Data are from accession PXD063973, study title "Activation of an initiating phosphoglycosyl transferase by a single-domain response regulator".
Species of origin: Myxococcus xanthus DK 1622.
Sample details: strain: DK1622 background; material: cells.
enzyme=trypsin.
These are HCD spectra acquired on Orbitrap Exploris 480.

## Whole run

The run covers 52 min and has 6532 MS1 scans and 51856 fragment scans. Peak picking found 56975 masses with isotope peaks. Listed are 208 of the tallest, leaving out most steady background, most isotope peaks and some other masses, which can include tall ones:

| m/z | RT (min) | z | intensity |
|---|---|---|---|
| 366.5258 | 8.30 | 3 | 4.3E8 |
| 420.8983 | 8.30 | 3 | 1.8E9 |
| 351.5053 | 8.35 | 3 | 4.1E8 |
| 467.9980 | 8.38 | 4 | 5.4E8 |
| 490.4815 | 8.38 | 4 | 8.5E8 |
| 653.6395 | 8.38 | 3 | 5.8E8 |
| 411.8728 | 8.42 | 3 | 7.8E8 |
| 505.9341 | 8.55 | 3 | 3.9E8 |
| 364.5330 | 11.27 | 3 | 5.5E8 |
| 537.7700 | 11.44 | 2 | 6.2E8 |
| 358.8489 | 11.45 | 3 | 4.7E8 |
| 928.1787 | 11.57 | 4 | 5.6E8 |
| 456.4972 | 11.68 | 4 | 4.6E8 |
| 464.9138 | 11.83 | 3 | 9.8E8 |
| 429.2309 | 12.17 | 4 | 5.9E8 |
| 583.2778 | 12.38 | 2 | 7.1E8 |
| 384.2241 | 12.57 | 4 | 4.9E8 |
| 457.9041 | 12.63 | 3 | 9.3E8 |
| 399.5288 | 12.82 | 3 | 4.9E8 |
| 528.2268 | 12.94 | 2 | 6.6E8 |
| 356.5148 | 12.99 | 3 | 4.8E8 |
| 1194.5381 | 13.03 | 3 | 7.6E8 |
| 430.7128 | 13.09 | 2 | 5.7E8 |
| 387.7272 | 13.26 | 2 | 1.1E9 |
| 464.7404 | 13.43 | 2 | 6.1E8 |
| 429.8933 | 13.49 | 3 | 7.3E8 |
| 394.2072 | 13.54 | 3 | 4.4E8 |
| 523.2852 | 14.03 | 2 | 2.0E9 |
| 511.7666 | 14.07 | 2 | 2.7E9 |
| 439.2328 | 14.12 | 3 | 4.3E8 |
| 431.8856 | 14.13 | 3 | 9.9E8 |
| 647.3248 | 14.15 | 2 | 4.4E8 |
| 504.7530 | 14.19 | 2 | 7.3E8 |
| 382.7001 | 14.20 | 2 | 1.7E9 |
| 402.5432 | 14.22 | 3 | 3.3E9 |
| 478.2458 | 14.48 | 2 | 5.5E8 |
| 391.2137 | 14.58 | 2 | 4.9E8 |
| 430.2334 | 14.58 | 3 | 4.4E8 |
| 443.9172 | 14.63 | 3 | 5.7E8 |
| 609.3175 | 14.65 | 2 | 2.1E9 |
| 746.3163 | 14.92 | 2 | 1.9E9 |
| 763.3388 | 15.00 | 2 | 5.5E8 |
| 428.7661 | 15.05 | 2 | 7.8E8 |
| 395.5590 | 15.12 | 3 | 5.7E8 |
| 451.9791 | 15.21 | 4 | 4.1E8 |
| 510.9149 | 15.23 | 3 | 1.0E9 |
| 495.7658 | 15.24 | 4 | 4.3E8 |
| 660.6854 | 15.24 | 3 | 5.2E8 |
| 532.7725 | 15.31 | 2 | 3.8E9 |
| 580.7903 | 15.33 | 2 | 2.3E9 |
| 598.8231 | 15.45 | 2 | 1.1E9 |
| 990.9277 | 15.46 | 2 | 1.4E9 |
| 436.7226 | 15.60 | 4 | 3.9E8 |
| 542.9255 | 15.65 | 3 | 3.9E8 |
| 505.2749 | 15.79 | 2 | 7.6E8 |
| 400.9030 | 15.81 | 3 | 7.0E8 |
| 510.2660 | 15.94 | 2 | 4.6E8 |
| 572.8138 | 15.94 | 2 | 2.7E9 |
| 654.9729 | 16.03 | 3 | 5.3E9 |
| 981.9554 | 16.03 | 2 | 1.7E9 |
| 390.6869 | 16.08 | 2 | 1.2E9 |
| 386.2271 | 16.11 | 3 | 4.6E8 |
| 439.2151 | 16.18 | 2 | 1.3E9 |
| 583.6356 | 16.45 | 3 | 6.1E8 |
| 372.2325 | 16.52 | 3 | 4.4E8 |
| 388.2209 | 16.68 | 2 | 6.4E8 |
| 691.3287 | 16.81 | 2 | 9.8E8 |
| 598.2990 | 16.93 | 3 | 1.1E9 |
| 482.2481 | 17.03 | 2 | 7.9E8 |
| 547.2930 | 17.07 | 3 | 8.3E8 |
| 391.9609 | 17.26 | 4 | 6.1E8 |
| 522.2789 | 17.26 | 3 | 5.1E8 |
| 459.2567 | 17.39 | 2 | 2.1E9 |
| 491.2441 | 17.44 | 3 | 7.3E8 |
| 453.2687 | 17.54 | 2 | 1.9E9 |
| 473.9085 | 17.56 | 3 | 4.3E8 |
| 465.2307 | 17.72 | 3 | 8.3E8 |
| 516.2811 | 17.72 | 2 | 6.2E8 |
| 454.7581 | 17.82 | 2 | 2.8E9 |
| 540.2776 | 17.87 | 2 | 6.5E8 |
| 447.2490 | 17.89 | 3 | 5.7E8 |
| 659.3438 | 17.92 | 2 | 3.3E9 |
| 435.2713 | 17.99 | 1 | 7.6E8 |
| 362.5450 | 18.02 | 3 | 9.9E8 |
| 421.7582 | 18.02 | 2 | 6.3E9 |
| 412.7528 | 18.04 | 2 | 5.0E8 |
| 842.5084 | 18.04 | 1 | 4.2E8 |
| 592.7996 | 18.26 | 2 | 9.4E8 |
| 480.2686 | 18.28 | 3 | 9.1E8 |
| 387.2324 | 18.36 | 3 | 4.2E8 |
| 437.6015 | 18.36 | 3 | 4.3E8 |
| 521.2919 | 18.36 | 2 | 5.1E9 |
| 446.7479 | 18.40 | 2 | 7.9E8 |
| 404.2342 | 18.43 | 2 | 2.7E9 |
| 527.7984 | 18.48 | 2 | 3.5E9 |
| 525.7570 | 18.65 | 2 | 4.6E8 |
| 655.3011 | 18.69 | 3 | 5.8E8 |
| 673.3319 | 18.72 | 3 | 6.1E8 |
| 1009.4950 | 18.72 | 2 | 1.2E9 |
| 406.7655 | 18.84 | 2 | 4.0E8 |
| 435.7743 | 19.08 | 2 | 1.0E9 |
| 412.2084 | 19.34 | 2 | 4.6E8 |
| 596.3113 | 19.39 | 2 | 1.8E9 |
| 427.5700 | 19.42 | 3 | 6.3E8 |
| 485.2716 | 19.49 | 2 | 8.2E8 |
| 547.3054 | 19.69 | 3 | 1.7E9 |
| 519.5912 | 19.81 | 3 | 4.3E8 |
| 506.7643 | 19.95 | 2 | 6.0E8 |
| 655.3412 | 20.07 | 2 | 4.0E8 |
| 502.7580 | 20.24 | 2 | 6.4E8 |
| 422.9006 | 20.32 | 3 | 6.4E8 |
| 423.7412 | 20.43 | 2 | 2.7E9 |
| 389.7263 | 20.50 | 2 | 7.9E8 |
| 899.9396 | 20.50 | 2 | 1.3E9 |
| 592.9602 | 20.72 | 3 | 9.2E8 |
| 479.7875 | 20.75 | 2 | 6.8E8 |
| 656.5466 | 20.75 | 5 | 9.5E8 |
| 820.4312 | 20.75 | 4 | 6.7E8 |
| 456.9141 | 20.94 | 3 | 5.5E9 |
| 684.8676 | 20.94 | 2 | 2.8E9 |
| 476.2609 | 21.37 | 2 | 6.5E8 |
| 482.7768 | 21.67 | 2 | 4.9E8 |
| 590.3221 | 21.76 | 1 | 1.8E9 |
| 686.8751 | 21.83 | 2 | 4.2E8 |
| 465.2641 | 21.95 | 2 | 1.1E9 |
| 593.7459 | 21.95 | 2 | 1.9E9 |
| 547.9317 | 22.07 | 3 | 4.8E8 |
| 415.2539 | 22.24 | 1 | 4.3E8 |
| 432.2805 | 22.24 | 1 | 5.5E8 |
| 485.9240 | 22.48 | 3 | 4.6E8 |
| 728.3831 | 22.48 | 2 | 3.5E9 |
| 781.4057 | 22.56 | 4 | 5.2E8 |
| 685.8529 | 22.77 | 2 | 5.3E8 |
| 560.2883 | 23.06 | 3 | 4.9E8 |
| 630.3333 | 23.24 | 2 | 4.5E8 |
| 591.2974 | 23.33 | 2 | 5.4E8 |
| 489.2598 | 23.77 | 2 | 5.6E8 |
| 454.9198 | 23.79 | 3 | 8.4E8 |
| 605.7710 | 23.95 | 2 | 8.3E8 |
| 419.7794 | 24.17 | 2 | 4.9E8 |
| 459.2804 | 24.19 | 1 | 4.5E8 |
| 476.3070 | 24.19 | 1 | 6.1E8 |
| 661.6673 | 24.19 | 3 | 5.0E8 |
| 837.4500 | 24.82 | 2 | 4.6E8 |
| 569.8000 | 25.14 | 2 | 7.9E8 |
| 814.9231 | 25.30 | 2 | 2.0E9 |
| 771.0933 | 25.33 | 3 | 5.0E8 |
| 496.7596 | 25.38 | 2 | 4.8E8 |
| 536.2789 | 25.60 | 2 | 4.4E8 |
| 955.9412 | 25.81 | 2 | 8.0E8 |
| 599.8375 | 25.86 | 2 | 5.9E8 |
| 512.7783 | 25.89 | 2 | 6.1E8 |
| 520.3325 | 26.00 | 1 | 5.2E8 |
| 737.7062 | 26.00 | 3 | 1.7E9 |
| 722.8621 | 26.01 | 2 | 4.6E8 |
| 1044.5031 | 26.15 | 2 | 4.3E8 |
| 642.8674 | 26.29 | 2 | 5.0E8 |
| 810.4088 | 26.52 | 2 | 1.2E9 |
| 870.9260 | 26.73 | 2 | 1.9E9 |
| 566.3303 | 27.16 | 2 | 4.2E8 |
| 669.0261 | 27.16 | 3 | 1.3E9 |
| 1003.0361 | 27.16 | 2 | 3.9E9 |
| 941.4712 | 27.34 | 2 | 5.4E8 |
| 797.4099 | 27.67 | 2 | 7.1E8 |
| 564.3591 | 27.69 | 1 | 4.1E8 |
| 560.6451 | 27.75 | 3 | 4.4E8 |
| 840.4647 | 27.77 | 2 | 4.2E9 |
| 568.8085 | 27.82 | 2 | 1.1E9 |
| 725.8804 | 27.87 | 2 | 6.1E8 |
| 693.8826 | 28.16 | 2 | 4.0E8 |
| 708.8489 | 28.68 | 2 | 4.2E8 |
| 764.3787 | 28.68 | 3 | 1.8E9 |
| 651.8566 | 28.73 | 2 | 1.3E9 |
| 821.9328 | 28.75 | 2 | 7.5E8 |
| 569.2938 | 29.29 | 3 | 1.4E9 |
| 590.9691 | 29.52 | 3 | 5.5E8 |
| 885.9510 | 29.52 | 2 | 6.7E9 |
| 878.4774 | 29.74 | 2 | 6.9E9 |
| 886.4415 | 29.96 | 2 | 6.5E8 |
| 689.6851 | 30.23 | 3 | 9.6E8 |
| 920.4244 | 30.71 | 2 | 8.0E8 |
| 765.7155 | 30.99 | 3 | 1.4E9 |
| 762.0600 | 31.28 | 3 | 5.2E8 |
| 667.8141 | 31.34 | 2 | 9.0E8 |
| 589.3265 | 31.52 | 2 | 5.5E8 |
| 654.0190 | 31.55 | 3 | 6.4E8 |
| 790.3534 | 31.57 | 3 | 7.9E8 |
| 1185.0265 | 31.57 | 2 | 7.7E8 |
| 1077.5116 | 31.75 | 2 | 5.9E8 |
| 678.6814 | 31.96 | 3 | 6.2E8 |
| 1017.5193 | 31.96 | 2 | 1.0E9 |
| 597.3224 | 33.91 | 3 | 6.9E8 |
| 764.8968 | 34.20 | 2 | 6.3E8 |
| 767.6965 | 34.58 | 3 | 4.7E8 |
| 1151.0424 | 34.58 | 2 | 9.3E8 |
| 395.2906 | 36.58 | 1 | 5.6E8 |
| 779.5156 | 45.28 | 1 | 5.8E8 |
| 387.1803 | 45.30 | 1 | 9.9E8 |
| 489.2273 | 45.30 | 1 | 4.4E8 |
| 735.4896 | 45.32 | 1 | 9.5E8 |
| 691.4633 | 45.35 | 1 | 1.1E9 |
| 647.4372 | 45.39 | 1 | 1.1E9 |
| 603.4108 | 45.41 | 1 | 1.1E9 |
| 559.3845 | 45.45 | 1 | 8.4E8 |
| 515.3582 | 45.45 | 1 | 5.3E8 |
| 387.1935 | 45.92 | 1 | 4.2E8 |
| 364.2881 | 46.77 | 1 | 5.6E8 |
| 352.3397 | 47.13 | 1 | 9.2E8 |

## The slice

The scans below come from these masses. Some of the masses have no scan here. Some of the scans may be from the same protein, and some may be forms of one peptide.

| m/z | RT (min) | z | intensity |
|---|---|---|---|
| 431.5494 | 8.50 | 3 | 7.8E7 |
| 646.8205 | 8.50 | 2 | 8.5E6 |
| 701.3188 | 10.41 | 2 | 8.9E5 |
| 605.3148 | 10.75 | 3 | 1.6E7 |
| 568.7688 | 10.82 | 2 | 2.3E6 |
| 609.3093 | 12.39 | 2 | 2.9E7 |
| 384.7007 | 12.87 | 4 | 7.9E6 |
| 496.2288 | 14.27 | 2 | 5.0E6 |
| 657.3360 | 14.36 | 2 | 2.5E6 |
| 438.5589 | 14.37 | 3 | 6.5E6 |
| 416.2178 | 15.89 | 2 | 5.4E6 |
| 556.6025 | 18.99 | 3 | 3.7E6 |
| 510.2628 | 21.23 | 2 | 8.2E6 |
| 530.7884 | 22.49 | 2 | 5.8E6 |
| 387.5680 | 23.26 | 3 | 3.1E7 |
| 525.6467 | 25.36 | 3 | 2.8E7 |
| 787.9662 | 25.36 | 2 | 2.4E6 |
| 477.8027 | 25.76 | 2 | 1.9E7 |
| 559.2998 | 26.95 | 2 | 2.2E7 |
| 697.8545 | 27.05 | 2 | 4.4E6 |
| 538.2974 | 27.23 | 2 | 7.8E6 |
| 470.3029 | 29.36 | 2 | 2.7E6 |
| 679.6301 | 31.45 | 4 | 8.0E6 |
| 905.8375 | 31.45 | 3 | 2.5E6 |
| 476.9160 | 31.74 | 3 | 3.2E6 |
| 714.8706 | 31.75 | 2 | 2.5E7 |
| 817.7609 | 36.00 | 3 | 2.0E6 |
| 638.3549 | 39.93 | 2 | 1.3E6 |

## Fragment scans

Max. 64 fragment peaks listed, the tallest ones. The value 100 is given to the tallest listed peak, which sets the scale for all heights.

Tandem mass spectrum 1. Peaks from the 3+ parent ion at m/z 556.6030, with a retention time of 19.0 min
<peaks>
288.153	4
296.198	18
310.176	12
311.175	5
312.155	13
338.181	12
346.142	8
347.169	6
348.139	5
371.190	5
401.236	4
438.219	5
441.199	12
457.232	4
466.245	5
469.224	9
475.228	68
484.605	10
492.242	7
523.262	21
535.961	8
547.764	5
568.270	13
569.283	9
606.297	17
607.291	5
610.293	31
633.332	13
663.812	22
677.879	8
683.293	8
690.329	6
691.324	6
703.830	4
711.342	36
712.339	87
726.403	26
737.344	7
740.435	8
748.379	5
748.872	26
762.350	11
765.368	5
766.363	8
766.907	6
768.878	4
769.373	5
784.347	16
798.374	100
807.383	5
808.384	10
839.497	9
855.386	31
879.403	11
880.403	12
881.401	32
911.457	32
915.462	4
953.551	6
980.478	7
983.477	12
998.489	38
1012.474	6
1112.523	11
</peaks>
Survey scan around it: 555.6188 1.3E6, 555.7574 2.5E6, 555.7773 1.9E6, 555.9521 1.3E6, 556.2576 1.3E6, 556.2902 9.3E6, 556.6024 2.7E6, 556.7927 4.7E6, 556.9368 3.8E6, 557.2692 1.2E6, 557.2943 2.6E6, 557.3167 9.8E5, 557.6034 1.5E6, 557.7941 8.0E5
Ion assignments:
  338.18 y2 +YR
  568.27 y4 +TE
  683.29 y5 +D
  784.35 y6 +T
  855.39 y7 +A
  983.48 y8 +K
  492.24 y8^2
  1112.52 y9 +E
  606.30 y10^2 +V
  663.81 y11^2 +D
  712.34 y12^2 +P
  475.23 y12^3
  768.88 y13^2 +L
  547.76 y9-18^2
  703.83 y12-17^2
  312.16 int. PDV
  441.20 int. PDVE
  769.37 y13^2 13C
Candidates:
1) MLPDVEKATDTEYR, probability 0.99
Protein: histidine kinase (MXAN_4640, Q1D3G7)
Looks chimeric with: ISISTSGGSFR/2 at m/z 556.29, with b4 401.24, y5 523.26, y6 610.29, y7 711.34, y8 798.37, y9 911.46, y10 998.49

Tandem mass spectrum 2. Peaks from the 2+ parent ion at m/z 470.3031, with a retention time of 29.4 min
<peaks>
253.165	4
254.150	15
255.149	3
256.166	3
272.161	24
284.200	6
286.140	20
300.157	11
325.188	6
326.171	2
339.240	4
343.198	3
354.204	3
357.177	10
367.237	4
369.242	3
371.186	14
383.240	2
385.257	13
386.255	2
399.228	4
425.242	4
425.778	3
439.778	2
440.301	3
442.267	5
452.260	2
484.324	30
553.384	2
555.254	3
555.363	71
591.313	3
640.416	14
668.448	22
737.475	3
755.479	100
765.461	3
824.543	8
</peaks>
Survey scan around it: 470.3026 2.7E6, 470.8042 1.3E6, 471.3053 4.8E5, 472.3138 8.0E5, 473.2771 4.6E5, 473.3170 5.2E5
Ion assignments:
  385.26 y3 +LRP
  484.32 y4 +V
  555.36 y5 +A
  668.45 y6 +L
  755.48 y7 +S
  272.16 b3 +ALS
  824.54 b8
  255.15 y2-17
  737.48 y7-18
  369.24 y7-18^2
  425.78 y8-18^2
  254.15 b3-18
  367.24 b4-18
  284.20 int. LAV
  440.30 int. AVLR
Candidates:
1) ALSLAVLRP, probability 0.99
Protein: histidine kinase (MXAN_4640, Q1D3G7)

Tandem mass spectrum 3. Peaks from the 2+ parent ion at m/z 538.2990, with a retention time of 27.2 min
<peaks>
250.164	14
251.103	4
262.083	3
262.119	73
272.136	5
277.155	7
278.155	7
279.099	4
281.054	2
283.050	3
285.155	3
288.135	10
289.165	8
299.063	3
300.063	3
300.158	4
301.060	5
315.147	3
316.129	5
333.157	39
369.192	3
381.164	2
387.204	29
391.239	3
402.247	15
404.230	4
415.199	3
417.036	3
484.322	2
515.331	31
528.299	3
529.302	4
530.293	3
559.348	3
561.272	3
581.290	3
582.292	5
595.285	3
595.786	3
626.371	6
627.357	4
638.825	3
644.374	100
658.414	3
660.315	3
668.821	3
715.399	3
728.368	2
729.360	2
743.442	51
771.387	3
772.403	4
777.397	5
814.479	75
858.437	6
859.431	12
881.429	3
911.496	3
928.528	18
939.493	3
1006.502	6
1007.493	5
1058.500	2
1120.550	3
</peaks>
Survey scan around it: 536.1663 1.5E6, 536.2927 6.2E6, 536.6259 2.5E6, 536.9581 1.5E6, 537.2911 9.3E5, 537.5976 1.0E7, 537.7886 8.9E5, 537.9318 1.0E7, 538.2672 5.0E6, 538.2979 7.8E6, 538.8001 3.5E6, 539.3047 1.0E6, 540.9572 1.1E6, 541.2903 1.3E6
Ion assignments:
  289.17 y2 +NR
  402.25 y3 +L
  515.33 y4 +L
  644.37 y5 +E
  743.44 y6 +V
  814.48 y7 +A
  928.53 y8 +N
  262.12 b2 +FN
  333.16 b3 +A
  561.27 b5 +VE
  272.14 y2-17
  911.50 y8-17
  315.15 b3-18
  316.13 b3-17
  415.20 b4-17
  285.16 int. NAV
  300.16 int. AVE
Candidates:
1) FNAVELLNR, probability 0.99
Protein: histidine kinase (MXAN_4640, Q1D3G7)

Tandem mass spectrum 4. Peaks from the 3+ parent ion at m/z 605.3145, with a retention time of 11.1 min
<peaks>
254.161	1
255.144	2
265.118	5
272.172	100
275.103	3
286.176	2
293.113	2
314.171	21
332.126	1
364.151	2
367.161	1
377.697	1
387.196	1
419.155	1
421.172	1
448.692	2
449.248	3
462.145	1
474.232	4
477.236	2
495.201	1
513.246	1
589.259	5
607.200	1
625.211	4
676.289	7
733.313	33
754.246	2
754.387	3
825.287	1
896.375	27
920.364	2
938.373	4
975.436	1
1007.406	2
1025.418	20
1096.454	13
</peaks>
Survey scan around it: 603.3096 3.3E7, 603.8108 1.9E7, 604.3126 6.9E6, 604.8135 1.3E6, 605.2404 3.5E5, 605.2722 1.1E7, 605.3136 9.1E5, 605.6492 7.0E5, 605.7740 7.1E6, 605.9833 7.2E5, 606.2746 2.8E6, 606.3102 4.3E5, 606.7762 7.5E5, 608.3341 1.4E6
Ion assignments:
  272.17 y2 +PR
  754.39 y6
  377.70 y6^2
  254.16 y2-18
  255.14 y2-17
Candidates:
1) NPRPPPAAASTPQEQPR, probability 0.60
Protein: histidine kinase (MXAN_4640, Q1D3G7), if the peptide is right
Looks chimeric with: IAEYGSDSDPR/2 at m/z 605.27, with b3 314.17, y3 387.20, y4 474.23, b4 477.24, y5 589.26, y6 676.29, y7 733.31, y8 896.38, b9 938.37, y9 1025.42, y10 1096.45

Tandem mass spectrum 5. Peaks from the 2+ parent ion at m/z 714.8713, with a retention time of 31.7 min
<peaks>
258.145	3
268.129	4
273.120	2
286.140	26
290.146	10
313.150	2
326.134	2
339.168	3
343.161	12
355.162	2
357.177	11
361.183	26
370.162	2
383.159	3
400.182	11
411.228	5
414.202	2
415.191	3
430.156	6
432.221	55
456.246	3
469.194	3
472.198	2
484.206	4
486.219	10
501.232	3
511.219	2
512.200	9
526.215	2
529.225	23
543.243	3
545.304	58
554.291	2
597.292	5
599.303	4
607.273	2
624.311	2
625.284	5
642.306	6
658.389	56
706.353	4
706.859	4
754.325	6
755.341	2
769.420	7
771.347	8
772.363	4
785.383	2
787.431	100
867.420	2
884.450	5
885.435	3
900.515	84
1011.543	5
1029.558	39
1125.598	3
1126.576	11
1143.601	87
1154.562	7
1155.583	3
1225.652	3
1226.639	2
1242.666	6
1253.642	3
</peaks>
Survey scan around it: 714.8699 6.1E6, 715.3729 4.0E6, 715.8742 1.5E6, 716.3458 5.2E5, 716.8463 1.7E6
Ion assignments:
  290.15 y2 +DR
  361.18 y3 +A
  432.22 y4 +A
  545.30 y5 +L
  658.39 y6 +I
  787.43 y7 +E
  900.52 y8 +L
  1029.56 y9 +E
  1143.60 y10 +N
  1242.67 y11 +V
  286.14 b3 +DAV
  400.18 b4 +N
  529.23 b5 +E
  642.31 b6 +L
  771.35 b7 +E
  273.12 y2-17
  415.19 y4-17
  769.42 y7-18
  1011.54 y9-18
  1125.60 y10-18
  1126.58 y10-17
  1225.65 y11-17
  268.13 b3-18
  383.16 b4-17
  511.22 b5-18
  512.20 b5-17
  625.28 b6-17
  754.33 b7-17
  258.15 a3
  501.23 a5
  706.35 precursor-17^2
  339.17 int. NEL-18
  343.16 int. VNE
  357.18 int. NEL
  456.25 int. VNEL
  486.22 int. NELE
  706.86 precursor-17^2 13C
Candidates:
1) DAVNELEILAADR, probability 0.99
Protein: histidine kinase (MXAN_4640, Q1D3G7)

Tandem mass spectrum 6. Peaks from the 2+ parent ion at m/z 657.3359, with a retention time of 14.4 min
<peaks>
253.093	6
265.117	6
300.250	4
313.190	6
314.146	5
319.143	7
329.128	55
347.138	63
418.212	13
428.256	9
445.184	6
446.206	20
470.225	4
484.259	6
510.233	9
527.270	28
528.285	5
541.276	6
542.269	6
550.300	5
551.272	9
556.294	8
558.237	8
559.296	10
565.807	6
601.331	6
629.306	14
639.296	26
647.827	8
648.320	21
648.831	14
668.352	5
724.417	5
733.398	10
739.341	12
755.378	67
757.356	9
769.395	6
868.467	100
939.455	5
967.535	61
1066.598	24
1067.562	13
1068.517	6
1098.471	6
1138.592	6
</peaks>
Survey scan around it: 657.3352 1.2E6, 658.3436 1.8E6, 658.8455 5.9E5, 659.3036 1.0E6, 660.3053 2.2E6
Ion assignments:
  527.27 y5
  755.38 y7 +VE
  868.47 y8 +L
  967.54 y9 +V
  1066.60 y10 +V
  347.14 b3 +C[Carbamidomethyl]SV
  446.21 b4 +V
  559.30 b5 +L
  1068.52 b10
  510.23 y5-17
  639.30 y6-17
  329.13 b3-18
  541.28 b5-18
  769.40 b7-18
  319.14 a3
  418.21 a4
  648.32 precursor-18^2
  648.83 precursor-17^2
Candidates:
1) C[Carbamidomethyl]SVVLVEGSHAR, probability 0.99
Protein: histidine kinase (MXAN_4640, Q1D3G7)

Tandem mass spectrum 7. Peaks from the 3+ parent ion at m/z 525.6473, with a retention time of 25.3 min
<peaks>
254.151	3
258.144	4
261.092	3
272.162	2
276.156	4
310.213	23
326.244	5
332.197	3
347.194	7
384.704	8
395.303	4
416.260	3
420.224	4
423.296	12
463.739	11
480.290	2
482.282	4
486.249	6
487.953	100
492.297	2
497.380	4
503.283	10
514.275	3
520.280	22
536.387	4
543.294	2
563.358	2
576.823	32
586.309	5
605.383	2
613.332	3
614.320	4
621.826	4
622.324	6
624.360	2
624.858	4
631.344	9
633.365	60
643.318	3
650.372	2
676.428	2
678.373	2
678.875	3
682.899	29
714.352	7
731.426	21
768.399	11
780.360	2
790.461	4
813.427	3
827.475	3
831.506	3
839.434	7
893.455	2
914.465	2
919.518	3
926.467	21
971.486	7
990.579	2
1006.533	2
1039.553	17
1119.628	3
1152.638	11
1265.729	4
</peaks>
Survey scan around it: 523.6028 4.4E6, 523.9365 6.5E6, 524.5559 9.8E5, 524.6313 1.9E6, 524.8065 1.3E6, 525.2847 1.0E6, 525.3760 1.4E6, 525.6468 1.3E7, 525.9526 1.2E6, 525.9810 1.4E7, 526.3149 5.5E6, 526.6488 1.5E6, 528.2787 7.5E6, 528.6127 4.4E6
Ion assignments:
  276.16 y2 +EK
  347.19 y3 +A
  503.28 y5 +GV
  631.34 y6 +Q
  768.40 y7 +H
  384.70 y7^2
  839.43 y8 +A
  420.22 y8^2
  926.47 y9 +S
  463.74 y9^2
  1039.55 y10 +L
  520.28 y10^2
  1152.64 y11 +L
  576.82 y11^2
  1265.73 y12 +I
  633.37 y12^2
  682.90 y13^2 +V
  731.43 y14^2 +P
  487.95 y14^3
  310.21 b3 +IPV
  423.30 b4 +I
  258.14 y2-18
  613.33 y6-18
  614.32 y6-17
  624.36 y12-18^2
  624.86 y12-17^2
  395.30 a4
  254.15 int. LSA-18
  272.16 int. LSA
  326.24 int. VIL
Candidates:
1) IPVILLSAHQGVAEK, probability 0.99
Protein: histidine kinase (MXAN_4640, Q1D3G7)

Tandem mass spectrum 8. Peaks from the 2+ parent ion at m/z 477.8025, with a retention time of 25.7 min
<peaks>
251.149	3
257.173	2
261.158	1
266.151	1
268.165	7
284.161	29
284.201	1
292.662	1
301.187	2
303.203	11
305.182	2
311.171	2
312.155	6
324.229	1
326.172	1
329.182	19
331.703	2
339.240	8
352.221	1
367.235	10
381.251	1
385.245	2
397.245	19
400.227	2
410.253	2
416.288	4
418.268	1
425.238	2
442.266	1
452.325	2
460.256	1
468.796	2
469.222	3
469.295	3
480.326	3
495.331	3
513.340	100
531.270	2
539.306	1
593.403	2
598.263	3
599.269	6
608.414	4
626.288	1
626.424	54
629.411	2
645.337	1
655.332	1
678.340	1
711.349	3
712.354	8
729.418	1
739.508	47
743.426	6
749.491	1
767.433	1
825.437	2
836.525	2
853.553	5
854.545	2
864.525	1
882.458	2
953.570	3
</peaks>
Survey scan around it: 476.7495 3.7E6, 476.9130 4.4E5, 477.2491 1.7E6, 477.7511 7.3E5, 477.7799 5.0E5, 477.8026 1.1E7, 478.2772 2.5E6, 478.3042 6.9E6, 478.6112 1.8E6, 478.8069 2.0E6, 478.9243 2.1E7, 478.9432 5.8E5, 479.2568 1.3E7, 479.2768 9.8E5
Ion assignments:
  303.20 y3 +GVK
  416.29 y4 +L
  513.34 y5 +P
  257.17 y5^2
  626.42 y6 +L
  739.51 y7 +I
  853.55 y8 +N
  329.18 b3 +TNI
  442.27 b4 +L
  836.53 y8-17
  311.17 b3-18
  312.16 b3-17
  425.24 b4-17
  301.19 a3
  468.80 precursor-18^2
  469.30 precursor-17^2
  268.17 int. PLG
  324.23 int. ILP
  367.24 int. PLGV
  381.25 int. LPLG
Candidates:
1) TNILPLGVK, probability 0.99
Protein: histidine kinase (MXAN_4640, Q1D3G7)

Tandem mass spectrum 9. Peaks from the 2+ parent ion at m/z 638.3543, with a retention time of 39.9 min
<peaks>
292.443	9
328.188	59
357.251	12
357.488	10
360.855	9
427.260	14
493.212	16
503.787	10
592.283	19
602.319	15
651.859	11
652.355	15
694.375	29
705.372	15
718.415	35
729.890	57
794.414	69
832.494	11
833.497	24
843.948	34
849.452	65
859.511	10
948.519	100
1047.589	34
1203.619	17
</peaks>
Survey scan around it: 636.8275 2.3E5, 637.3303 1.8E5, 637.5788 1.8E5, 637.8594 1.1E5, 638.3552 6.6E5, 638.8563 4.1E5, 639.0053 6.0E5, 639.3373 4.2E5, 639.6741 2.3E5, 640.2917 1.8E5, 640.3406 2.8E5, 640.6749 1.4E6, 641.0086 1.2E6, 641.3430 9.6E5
Ion assignments:
  357.25 y3 +LPK
  718.42 y6 +DVF
  849.45 y7 +M
  948.52 y8 +V
  1047.59 y9 +V
  328.19 b3 +DLV
  427.26 b4 +V
  493.21 int. MDVF
Candidates:
1) DLVVMDVFLPK, probability 0.99
Protein: histidine kinase (MXAN_4640, Q1D3G7)

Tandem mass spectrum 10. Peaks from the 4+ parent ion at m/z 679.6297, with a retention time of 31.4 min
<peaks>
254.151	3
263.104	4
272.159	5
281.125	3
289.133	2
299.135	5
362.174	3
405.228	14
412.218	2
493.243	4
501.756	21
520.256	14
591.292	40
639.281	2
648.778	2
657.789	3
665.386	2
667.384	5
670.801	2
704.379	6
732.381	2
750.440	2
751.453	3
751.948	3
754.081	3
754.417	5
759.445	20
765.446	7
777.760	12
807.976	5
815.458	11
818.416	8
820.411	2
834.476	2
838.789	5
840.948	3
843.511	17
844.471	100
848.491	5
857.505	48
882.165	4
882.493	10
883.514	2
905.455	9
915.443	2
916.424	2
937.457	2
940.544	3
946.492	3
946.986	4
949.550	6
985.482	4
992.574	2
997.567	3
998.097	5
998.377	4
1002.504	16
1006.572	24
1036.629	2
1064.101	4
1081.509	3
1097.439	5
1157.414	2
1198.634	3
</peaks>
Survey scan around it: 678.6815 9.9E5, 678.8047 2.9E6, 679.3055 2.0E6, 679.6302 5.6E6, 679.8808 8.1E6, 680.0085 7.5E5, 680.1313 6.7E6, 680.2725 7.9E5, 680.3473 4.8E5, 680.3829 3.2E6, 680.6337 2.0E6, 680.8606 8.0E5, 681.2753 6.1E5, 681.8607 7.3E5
Ion assignments:
  405.23 y3 +VMR
  520.26 y4 +D
  591.29 y5 +A
  704.38 y6 +I
  818.42 y7 +N
  905.46 y8 +S
  1002.50 y9 +P
  501.76 y9^2
  1198.63 y11 +PV
  946.49 y17^2
  754.08 y20^3 +VLR
  777.76 y21^3 +A
  815.46 y22^3 +L
  844.47 y23^3 +S
  882.17 y24^3 +L
  272.16 b3 +ALS
  1036.63 b10
  759.45 b14^2
  807.98 b15^2 +P
  857.51 b16^2 +V
  949.55 b18^2 +PS
  1006.57 b19^2 +N
  289.13 y2-17
  985.48 y9-17
  493.24 y9-17^2
  254.15 b3-18
  750.44 b14-18^2
  848.49 b16-18^2
  940.54 b18-18^2
  997.57 b19-18^2
  281.13 int. PSN-18
  299.14 int. PSN
  412.22 int. PSNI
  754.42 y20^3 13C
  882.49 y24^3 13C
  946.99 y17^2 13C
Candidates:
1) ALSLAVLRPDRPVEPVPSNIADVMR, probability 0.99
Protein: histidine kinase (MXAN_4640, Q1D3G7)

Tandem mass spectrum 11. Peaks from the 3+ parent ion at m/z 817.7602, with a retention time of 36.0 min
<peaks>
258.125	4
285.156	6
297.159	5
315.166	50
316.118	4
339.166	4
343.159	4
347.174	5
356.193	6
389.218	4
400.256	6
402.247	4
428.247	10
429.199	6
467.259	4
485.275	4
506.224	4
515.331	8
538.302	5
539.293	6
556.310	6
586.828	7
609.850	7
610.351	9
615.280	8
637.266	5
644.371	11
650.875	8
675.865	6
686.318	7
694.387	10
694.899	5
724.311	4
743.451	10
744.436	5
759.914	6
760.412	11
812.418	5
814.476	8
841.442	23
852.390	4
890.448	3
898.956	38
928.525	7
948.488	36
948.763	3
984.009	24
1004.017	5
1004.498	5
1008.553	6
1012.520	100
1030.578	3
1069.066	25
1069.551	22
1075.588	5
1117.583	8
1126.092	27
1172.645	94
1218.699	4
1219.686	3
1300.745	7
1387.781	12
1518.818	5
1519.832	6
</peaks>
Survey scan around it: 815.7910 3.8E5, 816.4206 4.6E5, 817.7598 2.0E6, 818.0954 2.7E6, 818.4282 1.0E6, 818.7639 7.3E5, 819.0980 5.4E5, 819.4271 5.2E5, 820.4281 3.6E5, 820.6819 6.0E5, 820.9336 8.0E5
Against scan 3, this peptide measures about 1375.68 Da heavier. Recurring here: scan 3's y3, y4, y5, y6, y7 and y8.
Ion assignments:
  402.25 y3 +LNR
  515.33 y4 +L
  644.37 y5 +E
  743.45 y6 +V
  814.48 y7 +A
  928.53 y8 +N
  1075.59 y9 +F
  538.30 y9^2
  1172.65 y10 +P
  586.83 y10^2
  1300.75 y11 +K
  650.88 y11^2
  1387.78 y12 +S
  694.39 y12^2
  1518.82 y13 +M
  759.91 y13^2
  841.44 y14^2 +Y
  898.96 y15^2 +D
  948.49 y16^2 +V
  984.01 y17^2 +A
  1012.52 y18^2 +G
  1069.07 y19^2 +L
  1126.09 y20^2 +N
  315.17 b3 +SLN
  428.25 b4 +L
  485.28 b5 +G
  556.31 b6 +A
  890.45 y15-17^2
  1004.02 y18-17^2
  1117.58 y20-17^2
  297.16 b3-18
  467.26 b5-18
  400.26 a4
  285.16 int. NLG
  343.16 int. GAVD
  347.17 int. MSK
  356.19 int. NLGA
  760.41 y13^2 13C
  1519.83 y13 13C
Candidates:
1) SLNLGAVDYMSKPFNAVELLNR, probability 0.99
Protein: histidine kinase (MXAN_4640, Q1D3G7)

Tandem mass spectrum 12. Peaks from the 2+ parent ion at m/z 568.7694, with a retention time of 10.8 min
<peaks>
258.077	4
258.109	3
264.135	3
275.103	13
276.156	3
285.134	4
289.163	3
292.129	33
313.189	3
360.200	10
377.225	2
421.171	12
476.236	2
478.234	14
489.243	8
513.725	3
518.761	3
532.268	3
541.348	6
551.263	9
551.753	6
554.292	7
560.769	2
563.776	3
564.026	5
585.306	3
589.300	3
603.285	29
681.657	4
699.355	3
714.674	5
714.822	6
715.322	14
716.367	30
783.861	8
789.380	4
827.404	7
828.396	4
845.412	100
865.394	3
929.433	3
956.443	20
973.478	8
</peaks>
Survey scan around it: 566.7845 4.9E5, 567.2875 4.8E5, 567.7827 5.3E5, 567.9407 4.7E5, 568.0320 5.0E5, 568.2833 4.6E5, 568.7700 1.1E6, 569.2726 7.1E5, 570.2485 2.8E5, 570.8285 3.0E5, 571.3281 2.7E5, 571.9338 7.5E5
Ion assignments:
  289.16 y2 +NR
  360.20 y3 +A
  489.24 y4 +E
  603.29 y5 +N
  716.37 y6 +L
  845.41 y7 +E
  973.48 y8 +Q
  292.13 b2 +YQ
  421.17 b3 +E
  827.40 y7-18
  828.40 y7-17
  956.44 y8-17
  478.23 y8-18^2
  275.10 b2-17
  264.14 a2
  258.11 int. QE
Candidates:
1) YQELNEANR, probability 0.99
Protein: histidine kinase (MXAN_4640, Q1D3G7)

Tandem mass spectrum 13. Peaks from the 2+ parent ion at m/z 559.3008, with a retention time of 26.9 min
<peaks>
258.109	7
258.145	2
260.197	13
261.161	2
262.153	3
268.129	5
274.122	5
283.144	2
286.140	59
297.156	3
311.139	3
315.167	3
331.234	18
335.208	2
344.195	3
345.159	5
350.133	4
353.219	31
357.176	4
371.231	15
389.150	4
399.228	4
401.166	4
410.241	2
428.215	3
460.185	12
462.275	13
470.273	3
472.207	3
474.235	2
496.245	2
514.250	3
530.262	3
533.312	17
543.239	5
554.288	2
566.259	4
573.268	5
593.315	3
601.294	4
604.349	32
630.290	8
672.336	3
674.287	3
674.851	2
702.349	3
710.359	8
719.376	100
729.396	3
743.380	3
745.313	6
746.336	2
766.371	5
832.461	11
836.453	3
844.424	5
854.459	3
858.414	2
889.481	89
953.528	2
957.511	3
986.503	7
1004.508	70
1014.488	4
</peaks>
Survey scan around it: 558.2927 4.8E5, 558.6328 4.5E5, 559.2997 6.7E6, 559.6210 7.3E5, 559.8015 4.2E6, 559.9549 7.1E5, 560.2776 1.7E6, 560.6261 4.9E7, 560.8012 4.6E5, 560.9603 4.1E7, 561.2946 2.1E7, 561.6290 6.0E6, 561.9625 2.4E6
Ion assignments:
  260.20 y2 +LK
  331.23 y3 +A
  462.28 y4 +M
  533.31 y5 +A
  604.35 y6 +A
  719.38 y7 +D
  832.46 y8 +L
  889.48 y9 +G
  1004.51 y10 +D
  286.14 b3 +LDG
  399.23 b4 +L
  514.25 b5 +D
  702.35 y7-17
  986.50 y10-18
  268.13 b3-18
  496.25 b5-18
  258.15 a3
  371.23 a4
  258.11 int. DAA
  274.12 int. AAM
  345.16 int. AAMA
  357.18 int. GLDA
  389.15 int. DAAM
  401.17 int. DGLD
Candidates:
1) LDGLDAAMALK, probability 0.99
Protein: histidine kinase (MXAN_4640, Q1D3G7)

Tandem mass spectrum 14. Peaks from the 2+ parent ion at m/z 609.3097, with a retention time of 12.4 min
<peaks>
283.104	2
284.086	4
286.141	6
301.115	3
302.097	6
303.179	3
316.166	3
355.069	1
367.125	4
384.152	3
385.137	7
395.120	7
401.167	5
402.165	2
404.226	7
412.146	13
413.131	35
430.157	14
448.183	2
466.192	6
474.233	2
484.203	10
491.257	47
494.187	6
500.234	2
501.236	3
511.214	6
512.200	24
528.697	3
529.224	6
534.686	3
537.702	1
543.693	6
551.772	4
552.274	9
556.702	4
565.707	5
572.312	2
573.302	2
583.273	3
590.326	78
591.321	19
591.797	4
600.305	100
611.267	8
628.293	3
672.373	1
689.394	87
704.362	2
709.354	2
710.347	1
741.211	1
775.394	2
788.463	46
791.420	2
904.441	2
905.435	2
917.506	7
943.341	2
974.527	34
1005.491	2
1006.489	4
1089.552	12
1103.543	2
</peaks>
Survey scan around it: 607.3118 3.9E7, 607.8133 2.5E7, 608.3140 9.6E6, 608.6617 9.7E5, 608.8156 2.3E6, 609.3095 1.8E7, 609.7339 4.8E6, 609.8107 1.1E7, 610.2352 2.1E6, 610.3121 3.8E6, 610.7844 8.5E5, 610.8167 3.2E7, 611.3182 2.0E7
Ion assignments:
  303.18 y2 +QR
  404.23 y3 +T
  491.26 y4 +S
  590.33 y5 +V
  689.39 y6 +V
  788.46 y7 +V
  917.51 y8 +E
  974.53 y9 +G
  1089.55 y10 +D
  301.12 b3 +QDG
  430.16 b4 +E
  529.22 b5 +V
  628.29 b6 +V
  474.23 y4-17
  572.31 y5-18
  573.30 y5-17
  672.37 y6-17
  283.10 b3-18
  284.09 b3-17
  412.15 b4-18
  413.13 b4-17
  511.21 b5-18
  512.20 b5-17
  611.27 b6-17
  709.35 b7-18
  402.17 a4
  600.31 precursor-18^2
  286.14 int. GEV
  302.10 int. DGE
  401.17 int. DGEV
Candidates:
1) QDGEVVVSTQR, probability 0.99
Protein: histidine kinase (MXAN_4640, Q1D3G7)

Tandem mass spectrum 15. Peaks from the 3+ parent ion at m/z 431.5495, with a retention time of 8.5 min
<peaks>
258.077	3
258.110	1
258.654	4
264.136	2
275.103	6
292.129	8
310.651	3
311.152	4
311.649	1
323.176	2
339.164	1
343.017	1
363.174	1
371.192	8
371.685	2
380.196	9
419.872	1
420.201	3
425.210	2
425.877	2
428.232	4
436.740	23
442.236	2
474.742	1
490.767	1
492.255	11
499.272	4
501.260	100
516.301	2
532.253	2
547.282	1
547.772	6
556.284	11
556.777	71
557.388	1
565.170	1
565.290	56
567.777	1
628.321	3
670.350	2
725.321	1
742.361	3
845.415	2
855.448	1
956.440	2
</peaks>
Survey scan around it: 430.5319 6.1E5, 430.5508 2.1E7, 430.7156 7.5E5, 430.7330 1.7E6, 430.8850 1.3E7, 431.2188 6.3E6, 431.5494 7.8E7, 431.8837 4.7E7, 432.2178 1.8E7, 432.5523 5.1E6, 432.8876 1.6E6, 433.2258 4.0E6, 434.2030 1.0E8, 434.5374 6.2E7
Ion assignments:
  516.30 y4
  258.65 y4^2
  323.18 y5^2 +E
  380.20 y6^2 +N
  436.74 y7^2 +L
  501.26 y8^2 +E
  565.29 y9^2 +Q
  292.13 b2 +YQ
  499.27 y4-17
  628.32 y5-17
  742.36 y6-17
  371.19 y6-18^2
  371.69 y6-17^2
  855.45 y7-17
  492.26 y8-18^2
  556.28 y9-18^2
  556.78 y9-17^2
  275.10 b2-17
  264.14 a2
  425.88 precursor-17^3
  258.11 int. QE
Candidates:
1) YQELNEANRR, probability 0.99
Protein: histidine kinase (MXAN_4640, Q1D3G7)

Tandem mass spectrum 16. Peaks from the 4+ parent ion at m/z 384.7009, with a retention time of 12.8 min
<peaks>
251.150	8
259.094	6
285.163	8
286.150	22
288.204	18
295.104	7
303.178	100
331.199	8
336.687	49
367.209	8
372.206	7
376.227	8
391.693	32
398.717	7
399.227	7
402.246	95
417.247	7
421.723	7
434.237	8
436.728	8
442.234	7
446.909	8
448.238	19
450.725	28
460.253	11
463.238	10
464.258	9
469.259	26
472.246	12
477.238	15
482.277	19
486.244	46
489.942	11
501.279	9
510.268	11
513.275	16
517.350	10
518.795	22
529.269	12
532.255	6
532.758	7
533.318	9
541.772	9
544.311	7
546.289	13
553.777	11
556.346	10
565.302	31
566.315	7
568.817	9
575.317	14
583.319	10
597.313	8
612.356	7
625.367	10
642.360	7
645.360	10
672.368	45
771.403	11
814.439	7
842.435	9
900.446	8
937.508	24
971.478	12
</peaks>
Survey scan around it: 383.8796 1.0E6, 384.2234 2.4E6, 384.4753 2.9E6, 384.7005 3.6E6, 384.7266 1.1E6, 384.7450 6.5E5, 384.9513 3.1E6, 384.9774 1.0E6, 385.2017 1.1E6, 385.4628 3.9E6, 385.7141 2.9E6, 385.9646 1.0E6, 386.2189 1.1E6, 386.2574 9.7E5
Ion assignments:
  303.18 y2 +QR
  402.25 y3 +V
  565.30 y4 +Y
  529.27 b4
  642.36 b5 +L
  771.40 b6 +E
  900.45 b7 +E
  450.73 b7^2
  971.48 b8 +A
  486.24 b8^2
  286.15 y2-17
  477.24 b8-18^2
  501.28 a4
Candidates:
1) KREDLEEAYVQR, probability 0.99
Protein: histidine kinase (MXAN_4640, Q1D3G7)

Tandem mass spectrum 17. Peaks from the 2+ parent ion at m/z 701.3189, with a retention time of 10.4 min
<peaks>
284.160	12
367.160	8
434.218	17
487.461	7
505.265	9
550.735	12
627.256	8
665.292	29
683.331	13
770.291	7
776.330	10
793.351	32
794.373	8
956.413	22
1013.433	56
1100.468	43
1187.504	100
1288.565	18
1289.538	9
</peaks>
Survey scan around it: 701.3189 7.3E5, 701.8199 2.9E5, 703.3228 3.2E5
Ion assignments:
  434.22 y4
  505.27 y5 +A
  665.29 y6 +C[Carbamidomethyl]
  793.35 y7 +Q
  956.41 y8 +Y
  1013.43 y9 +G
  1100.47 y10 +S
  550.74 y10^2
  1187.50 y11 +S
  1288.57 y12 +T
  776.33 y7-17
  284.16 b3-18
Candidates:
1) LTSSGYQC[Carbamidomethyl]ASAEK, probability 0.99
Protein: histidine kinase (MXAN_4640, Q1D3G7)

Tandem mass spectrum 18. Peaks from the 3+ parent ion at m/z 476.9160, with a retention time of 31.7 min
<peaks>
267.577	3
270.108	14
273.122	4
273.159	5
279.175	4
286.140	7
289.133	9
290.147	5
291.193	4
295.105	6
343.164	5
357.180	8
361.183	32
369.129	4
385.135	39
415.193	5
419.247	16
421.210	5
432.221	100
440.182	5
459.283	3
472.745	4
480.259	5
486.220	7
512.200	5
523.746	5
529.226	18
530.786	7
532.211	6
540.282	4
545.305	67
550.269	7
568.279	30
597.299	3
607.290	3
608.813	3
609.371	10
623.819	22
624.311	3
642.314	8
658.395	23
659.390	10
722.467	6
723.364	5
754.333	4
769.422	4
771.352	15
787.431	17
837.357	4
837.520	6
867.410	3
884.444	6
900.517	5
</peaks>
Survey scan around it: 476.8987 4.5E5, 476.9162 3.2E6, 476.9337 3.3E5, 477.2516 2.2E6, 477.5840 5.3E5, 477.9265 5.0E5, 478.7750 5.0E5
The same neutral mass as scan 5, at another charge and at about the same time. Recurring here: scan 5's b7, y2, y3, y4, y5, y6, y7 and y8.
Ion assignments:
  290.15 y2 +DR
  361.18 y3 +A
  432.22 y4 +A
  545.31 y5 +L
  273.16 y5^2
  658.40 y6 +I
  787.43 y7 +E
  900.52 y8 +L
  286.14 b3 +DAV
  529.23 b5 +NE
  642.31 b6 +L
  771.35 b7 +E
  884.44 b8 +I
  273.12 y2-17
  415.19 y4-17
  769.42 y7-18
  512.20 b5-17
  754.33 b7-17
  867.41 b8-17
  343.16 int. VNE
  357.18 int. NEL
  486.22 int. NELE
Candidates:
1) DAVNELEILAADR, probability 0.99
Protein: histidine kinase (MXAN_4640, Q1D3G7)

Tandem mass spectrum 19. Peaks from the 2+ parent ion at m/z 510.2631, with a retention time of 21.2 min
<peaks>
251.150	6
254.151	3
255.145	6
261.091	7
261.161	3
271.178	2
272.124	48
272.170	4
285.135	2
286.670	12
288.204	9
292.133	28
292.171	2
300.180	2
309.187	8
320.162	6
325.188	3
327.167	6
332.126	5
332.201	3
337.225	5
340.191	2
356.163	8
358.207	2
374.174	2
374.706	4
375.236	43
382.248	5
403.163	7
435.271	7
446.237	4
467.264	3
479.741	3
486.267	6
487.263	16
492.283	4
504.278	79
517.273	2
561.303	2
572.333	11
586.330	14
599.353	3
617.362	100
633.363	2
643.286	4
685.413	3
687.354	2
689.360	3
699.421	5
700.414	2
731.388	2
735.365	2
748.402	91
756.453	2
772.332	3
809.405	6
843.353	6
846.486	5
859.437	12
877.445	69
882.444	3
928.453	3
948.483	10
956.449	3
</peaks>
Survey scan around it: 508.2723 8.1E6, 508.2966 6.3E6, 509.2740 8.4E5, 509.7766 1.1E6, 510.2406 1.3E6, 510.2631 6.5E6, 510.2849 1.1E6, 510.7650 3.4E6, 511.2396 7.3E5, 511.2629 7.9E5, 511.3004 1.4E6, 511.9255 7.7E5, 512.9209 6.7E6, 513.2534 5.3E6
Ion assignments:
  288.20 y2 +LR
  375.24 y3 +S
  504.28 y4 +E
  617.36 y5 +L
  309.19 y5^2
  748.40 y6 +M
  374.71 y6^2
  877.45 y7 +E
  948.48 y8 +A
  272.12 b3 +AAE
  403.16 b4 +M
  271.18 y2-17
  358.21 y3-17
  486.27 y4-18
  599.35 y5-18
  300.18 y5-18^2
  859.44 y7-18
  261.09 int. EM
  332.13 int. AEM
  356.16 int. EML-18
  374.17 int. EML
Candidates:
1) AAEMLESLR, probability 0.99
Protein: histidine kinase (MXAN_4640, Q1D3G7)

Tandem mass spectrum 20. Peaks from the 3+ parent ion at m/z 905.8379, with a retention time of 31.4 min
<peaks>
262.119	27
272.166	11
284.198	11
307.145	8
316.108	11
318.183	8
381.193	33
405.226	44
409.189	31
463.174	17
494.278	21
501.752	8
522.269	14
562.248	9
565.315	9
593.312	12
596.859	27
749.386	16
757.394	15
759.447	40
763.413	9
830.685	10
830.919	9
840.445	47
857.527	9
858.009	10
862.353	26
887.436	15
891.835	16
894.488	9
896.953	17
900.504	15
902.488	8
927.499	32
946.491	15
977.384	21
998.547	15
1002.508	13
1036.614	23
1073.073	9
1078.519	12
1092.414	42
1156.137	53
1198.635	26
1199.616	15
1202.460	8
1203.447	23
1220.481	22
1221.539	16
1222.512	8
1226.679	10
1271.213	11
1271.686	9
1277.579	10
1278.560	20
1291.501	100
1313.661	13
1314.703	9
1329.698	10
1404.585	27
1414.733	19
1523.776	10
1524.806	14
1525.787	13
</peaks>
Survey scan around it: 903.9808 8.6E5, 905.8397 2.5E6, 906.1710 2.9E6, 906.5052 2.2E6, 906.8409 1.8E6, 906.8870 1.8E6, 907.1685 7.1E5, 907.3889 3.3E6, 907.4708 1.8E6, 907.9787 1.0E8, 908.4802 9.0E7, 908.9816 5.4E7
The same neutral mass as scan 10, at another charge and at about the same time. The peaks in common include scan 10's b10, b14^2, y3, y9, y9^2, y11 and y17^2.
Ion assignments:
  405.23 y3 +VMR
  1002.51 y9
  501.75 y9^2
  1198.64 y11 +PV
  1523.78 y14 +PVE
  840.45 y15^2 +R
  946.49 y17^2 +PD
  1036.61 b10
  596.86 b11^2 +R
  759.45 b14^2 +PVE
  1156.14 b22^2
  1271.21 b24^2 +VM
  887.44 y8-18
  284.20 int. LAV
Candidates:
1) ALSLAVLRPDRPVEPVPSNIADVMR, probability 0.90
Protein: histidine kinase (MXAN_4640, Q1D3G7)

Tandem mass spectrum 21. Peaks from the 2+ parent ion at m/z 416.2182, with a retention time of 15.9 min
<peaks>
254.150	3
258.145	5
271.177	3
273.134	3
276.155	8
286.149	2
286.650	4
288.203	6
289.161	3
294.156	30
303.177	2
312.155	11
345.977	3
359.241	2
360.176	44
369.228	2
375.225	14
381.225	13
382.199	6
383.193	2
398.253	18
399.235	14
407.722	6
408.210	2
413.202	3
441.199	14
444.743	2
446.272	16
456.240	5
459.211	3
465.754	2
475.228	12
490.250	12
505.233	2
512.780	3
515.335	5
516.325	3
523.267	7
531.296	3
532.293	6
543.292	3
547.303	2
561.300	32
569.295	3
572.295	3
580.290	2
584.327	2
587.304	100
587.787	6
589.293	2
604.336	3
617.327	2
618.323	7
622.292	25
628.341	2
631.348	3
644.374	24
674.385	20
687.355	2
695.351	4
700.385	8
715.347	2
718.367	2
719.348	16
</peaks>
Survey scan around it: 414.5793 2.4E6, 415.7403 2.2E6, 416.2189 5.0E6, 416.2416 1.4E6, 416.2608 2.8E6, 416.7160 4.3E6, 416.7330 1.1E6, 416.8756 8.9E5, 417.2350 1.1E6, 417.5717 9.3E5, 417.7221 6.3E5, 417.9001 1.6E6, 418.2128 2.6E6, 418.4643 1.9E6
Ion assignments:
  276.16 y2 +EK
  375.23 y3 +V
  490.25 y4 +D
  587.30 y5 +P
  294.16 y5^2
  700.39 y6 +L
  258.15 y2-18
  569.30 y5-18
  312.16 int. PDV
  441.20 int. PDVE
Candidates:
1) MLPDVEK, probability 0.99
Protein: histidine kinase (MXAN_4640, Q1D3G7)

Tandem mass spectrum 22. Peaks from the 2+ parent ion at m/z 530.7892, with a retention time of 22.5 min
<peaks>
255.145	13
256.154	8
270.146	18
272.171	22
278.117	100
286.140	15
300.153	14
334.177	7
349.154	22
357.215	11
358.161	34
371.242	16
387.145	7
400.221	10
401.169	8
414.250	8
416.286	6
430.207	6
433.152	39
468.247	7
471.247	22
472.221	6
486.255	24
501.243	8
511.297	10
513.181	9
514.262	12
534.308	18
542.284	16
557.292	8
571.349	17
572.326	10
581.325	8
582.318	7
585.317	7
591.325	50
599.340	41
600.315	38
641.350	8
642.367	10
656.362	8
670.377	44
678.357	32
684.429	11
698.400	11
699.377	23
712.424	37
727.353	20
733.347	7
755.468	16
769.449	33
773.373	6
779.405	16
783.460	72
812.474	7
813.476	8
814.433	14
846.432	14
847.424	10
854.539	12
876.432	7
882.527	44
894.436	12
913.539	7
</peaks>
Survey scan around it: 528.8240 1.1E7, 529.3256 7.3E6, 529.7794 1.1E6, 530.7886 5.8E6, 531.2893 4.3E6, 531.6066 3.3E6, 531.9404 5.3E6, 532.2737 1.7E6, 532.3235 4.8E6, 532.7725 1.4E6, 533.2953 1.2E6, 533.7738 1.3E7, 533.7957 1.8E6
Ion assignments:
  278.12 y2 +VC[Carbamidomethyl]
  349.15 y3 +A
  357.22 b3 +LKD
  486.26 b4 +E
  599.34 b5 +I
  712.42 b6 +I
  783.46 b7 +A
  882.53 b8 +V
  468.25 b4-18
  581.33 b5-18
  582.32 b5-17
  571.35 a5
  684.43 a6
  755.47 a7
  854.54 a8
  358.16 int. DEI
  471.25 int. DEII
Candidates:
1) LKDEIIAVC[Carbamidomethyl], probability 0.99
Protein: histidine kinase (MXAN_4640, Q1D3G7)

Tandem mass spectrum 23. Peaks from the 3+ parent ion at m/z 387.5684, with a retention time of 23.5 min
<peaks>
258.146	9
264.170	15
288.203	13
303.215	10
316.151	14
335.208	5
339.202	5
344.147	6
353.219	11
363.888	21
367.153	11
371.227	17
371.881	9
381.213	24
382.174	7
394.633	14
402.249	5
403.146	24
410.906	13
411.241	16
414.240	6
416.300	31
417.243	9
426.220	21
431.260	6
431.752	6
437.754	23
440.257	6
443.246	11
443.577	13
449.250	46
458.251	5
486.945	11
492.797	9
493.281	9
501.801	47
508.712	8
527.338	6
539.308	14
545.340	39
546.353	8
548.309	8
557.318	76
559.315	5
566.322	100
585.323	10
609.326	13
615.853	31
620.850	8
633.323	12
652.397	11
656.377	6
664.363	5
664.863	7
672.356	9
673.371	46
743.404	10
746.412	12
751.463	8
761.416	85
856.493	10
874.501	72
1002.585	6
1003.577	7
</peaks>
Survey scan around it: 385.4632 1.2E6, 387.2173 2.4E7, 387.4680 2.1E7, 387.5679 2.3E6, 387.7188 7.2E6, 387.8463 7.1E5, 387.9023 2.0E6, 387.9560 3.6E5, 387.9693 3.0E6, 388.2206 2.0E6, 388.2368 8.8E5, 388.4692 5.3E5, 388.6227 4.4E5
Ion assignments:
  426.22 y4
  539.31 y5 +L
  652.40 y6 +L
  751.46 y7 +V
  440.26 y8^2 +Q
  545.34 y10^2 +PL
  431.75 y8-17^2
  264.17 b3-18
Candidates:
1) APLQVLLGHGR, probability 0.90
Protein: histidine kinase (MXAN_4640, Q1D3G7)
Looks chimeric with: SLDVEKLSEELRK/4 at m/z 387.22, with y2 303.22, b3 316.15, y3 416.30, b6 672.36, y6 761.42, y7 874.50

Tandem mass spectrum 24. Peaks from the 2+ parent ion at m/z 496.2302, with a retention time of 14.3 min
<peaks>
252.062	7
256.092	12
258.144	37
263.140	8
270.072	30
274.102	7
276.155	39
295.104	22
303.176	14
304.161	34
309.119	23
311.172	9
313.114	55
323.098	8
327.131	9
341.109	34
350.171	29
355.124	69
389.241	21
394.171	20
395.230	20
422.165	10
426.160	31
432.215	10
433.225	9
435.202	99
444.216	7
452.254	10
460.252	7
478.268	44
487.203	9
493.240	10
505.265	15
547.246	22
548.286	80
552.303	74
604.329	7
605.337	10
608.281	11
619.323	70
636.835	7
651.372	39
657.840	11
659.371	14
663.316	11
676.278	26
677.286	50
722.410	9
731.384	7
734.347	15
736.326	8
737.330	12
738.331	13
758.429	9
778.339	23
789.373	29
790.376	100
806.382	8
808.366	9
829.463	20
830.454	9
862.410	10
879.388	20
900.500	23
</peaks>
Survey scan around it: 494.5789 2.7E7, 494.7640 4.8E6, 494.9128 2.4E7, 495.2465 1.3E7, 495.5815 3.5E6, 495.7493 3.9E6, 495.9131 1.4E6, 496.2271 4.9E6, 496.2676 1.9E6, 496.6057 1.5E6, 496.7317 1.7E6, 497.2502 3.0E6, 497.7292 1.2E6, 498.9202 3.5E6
Ion assignments:
  304.16 y2 +ER
  435.20 y3 +M
  548.29 y4 +L
  619.32 y5 +A
  734.35 y6 +D
  862.41 y8 +AG
  355.12 b4-18
  426.16 b5-18
Candidates:
1) EAGDALMER, probability 0.99
Protein: histidine kinase (MXAN_4640, Q1D3G7)

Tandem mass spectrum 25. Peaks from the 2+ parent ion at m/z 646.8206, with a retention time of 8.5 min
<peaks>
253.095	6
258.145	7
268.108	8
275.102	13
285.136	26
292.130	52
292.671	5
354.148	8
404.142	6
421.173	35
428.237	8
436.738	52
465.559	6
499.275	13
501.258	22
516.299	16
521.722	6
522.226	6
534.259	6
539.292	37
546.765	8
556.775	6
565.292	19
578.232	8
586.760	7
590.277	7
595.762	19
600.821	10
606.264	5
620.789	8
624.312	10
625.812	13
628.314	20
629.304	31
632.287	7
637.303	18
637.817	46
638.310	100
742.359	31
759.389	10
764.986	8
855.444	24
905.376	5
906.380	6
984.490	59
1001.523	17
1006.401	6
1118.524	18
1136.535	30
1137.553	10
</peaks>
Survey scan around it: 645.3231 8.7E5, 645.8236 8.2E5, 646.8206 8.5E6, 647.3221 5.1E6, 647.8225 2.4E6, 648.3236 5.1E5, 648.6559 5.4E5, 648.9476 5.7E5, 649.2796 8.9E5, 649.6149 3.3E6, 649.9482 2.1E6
The same neutral mass as scan 15, in a different charge state and at about the same time. The peaks in common include scan 15's b2, y4, y7^2, y8^2 and y9^2.
Ion assignments:
  516.30 y4
  759.39 y6 +NE
  436.74 y7^2 +L
  1001.52 y8 +E
  501.26 y8^2
  565.29 y9^2 +Q
  292.13 b2 +YQ
  421.17 b3 +E
  534.26 b4 +L
  1118.52 b9
  428.24 y3-17
  499.28 y4-17
  628.31 y5-17
  742.36 y6-17
  855.44 y7-17
  984.49 y8-17
  556.78 y9-17^2
  275.10 b2-17
  404.14 b3-17
  637.82 precursor-18^2
  638.31 precursor-17^2
Candidates:
1) YQELNEANRR, probability 0.99
Protein: histidine kinase (MXAN_4640, Q1D3G7)

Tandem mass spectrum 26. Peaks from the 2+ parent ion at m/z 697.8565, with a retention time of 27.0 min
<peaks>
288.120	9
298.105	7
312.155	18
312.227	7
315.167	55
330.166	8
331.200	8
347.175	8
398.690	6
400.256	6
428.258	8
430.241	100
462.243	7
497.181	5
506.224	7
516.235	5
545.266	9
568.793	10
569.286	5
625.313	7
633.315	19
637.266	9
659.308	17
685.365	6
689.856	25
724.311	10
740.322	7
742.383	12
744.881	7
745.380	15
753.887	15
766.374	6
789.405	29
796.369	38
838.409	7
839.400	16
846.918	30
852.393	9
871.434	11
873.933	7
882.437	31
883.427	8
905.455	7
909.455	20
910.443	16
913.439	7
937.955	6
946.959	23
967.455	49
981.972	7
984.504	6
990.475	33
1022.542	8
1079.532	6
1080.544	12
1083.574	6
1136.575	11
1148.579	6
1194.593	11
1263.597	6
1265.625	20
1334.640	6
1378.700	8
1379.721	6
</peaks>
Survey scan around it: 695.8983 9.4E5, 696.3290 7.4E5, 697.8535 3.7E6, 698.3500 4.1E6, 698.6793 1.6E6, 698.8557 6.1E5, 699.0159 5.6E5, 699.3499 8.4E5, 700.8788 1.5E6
Ion assignments:
  331.20 y3 +SKP
  462.24 y4 +M
  625.31 y5 +Y
  740.32 y6 +D
  839.40 y7 +V
  910.44 y8 +A
  967.46 y9 +G
  1080.54 y10 +L
  1194.59 y11 +N
  315.17 b3 +SLN
  428.26 b4 +L
  400.26 a4
  347.18 int. MSK
Candidates:
1) SLNLGAVDYMSKP, probability 0.90
Protein: histidine kinase (MXAN_4640, Q1D3G7)

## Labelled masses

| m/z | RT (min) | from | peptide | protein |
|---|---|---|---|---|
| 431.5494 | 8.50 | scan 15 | YQELNEANRR | histidine kinase (Q1D3G7) |
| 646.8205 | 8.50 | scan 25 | YQELNEANRR | histidine kinase (Q1D3G7) |
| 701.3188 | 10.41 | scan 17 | LTSSGYQC[Carbamidomethyl]ASAEK | histidine kinase (Q1D3G7) |
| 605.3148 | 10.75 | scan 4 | NPRPPPAAASTPQEQPR (uncertain) | histidine kinase (Q1D3G7), if the peptide is right |
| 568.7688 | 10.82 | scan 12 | YQELNEANR | histidine kinase (Q1D3G7) |
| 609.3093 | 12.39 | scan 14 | QDGEVVVSTQR | histidine kinase (Q1D3G7) |
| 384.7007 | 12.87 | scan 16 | KREDLEEAYVQR | histidine kinase (Q1D3G7) |
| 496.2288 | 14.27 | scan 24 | EAGDALMER | histidine kinase (Q1D3G7) |
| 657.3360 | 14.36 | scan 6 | C[Carbamidomethyl]SVVLVEGSHAR | histidine kinase (Q1D3G7) |
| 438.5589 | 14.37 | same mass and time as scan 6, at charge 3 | C[Carbamidomethyl]SVVLVEGSHAR | histidine kinase (Q1D3G7) |
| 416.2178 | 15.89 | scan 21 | MLPDVEK | histidine kinase (Q1D3G7) |
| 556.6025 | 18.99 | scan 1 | MLPDVEKATDTEYR | histidine kinase (Q1D3G7) |
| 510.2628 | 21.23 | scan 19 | AAEMLESLR | histidine kinase (Q1D3G7) |
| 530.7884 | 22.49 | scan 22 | LKDEIIAVC[Carbamidomethyl] | histidine kinase (Q1D3G7) |
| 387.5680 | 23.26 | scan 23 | APLQVLLGHGR | histidine kinase (Q1D3G7) |
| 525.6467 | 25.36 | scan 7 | IPVILLSAHQGVAEK | histidine kinase (Q1D3G7) |
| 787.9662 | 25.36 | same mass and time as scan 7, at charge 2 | IPVILLSAHQGVAEK | histidine kinase (Q1D3G7) |
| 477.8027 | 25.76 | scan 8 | TNILPLGVK | histidine kinase (Q1D3G7) |
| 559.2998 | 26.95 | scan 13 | LDGLDAAMALK | histidine kinase (Q1D3G7) |
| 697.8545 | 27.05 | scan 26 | SLNLGAVDYMSKP | histidine kinase (Q1D3G7) |
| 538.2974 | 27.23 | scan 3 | FNAVELLNR | histidine kinase (Q1D3G7) |
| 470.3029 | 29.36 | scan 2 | ALSLAVLRP | histidine kinase (Q1D3G7) |
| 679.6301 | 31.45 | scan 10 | ALSLAVLRPDRPVEPVPSNIADVMR | histidine kinase (Q1D3G7) |
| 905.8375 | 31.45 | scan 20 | ALSLAVLRPDRPVEPVPSNIADVMR | histidine kinase (Q1D3G7) |
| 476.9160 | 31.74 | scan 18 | DAVNELEILAADR | histidine kinase (Q1D3G7) |
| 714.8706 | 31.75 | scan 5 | DAVNELEILAADR | histidine kinase (Q1D3G7) |
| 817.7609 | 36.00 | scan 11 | SLNLGAVDYMSKPFNAVELLNR | histidine kinase (Q1D3G7) |
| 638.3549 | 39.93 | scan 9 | DLVVMDVFLPK | histidine kinase (Q1D3G7) |

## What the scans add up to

- Scans 1, 2, 3, 5, 6, 7, 8, 9, 10, 11, 12, 13, 14, 15, 16, 17, 18, 19, 20, 21, 22, 23, 24, 25 and 26: 22 peptides of histidine kinase (MXAN_4640, Q1D3G7). These scans cover residues 16-37, 62-70, 168-179, 231-239, 298-319, 326-334, 340-350, 408-420, 458-468, 610-631, 639-653, 656-677, 735-759 and 795-808 of its 836 residues. Scan 4 may belong here too.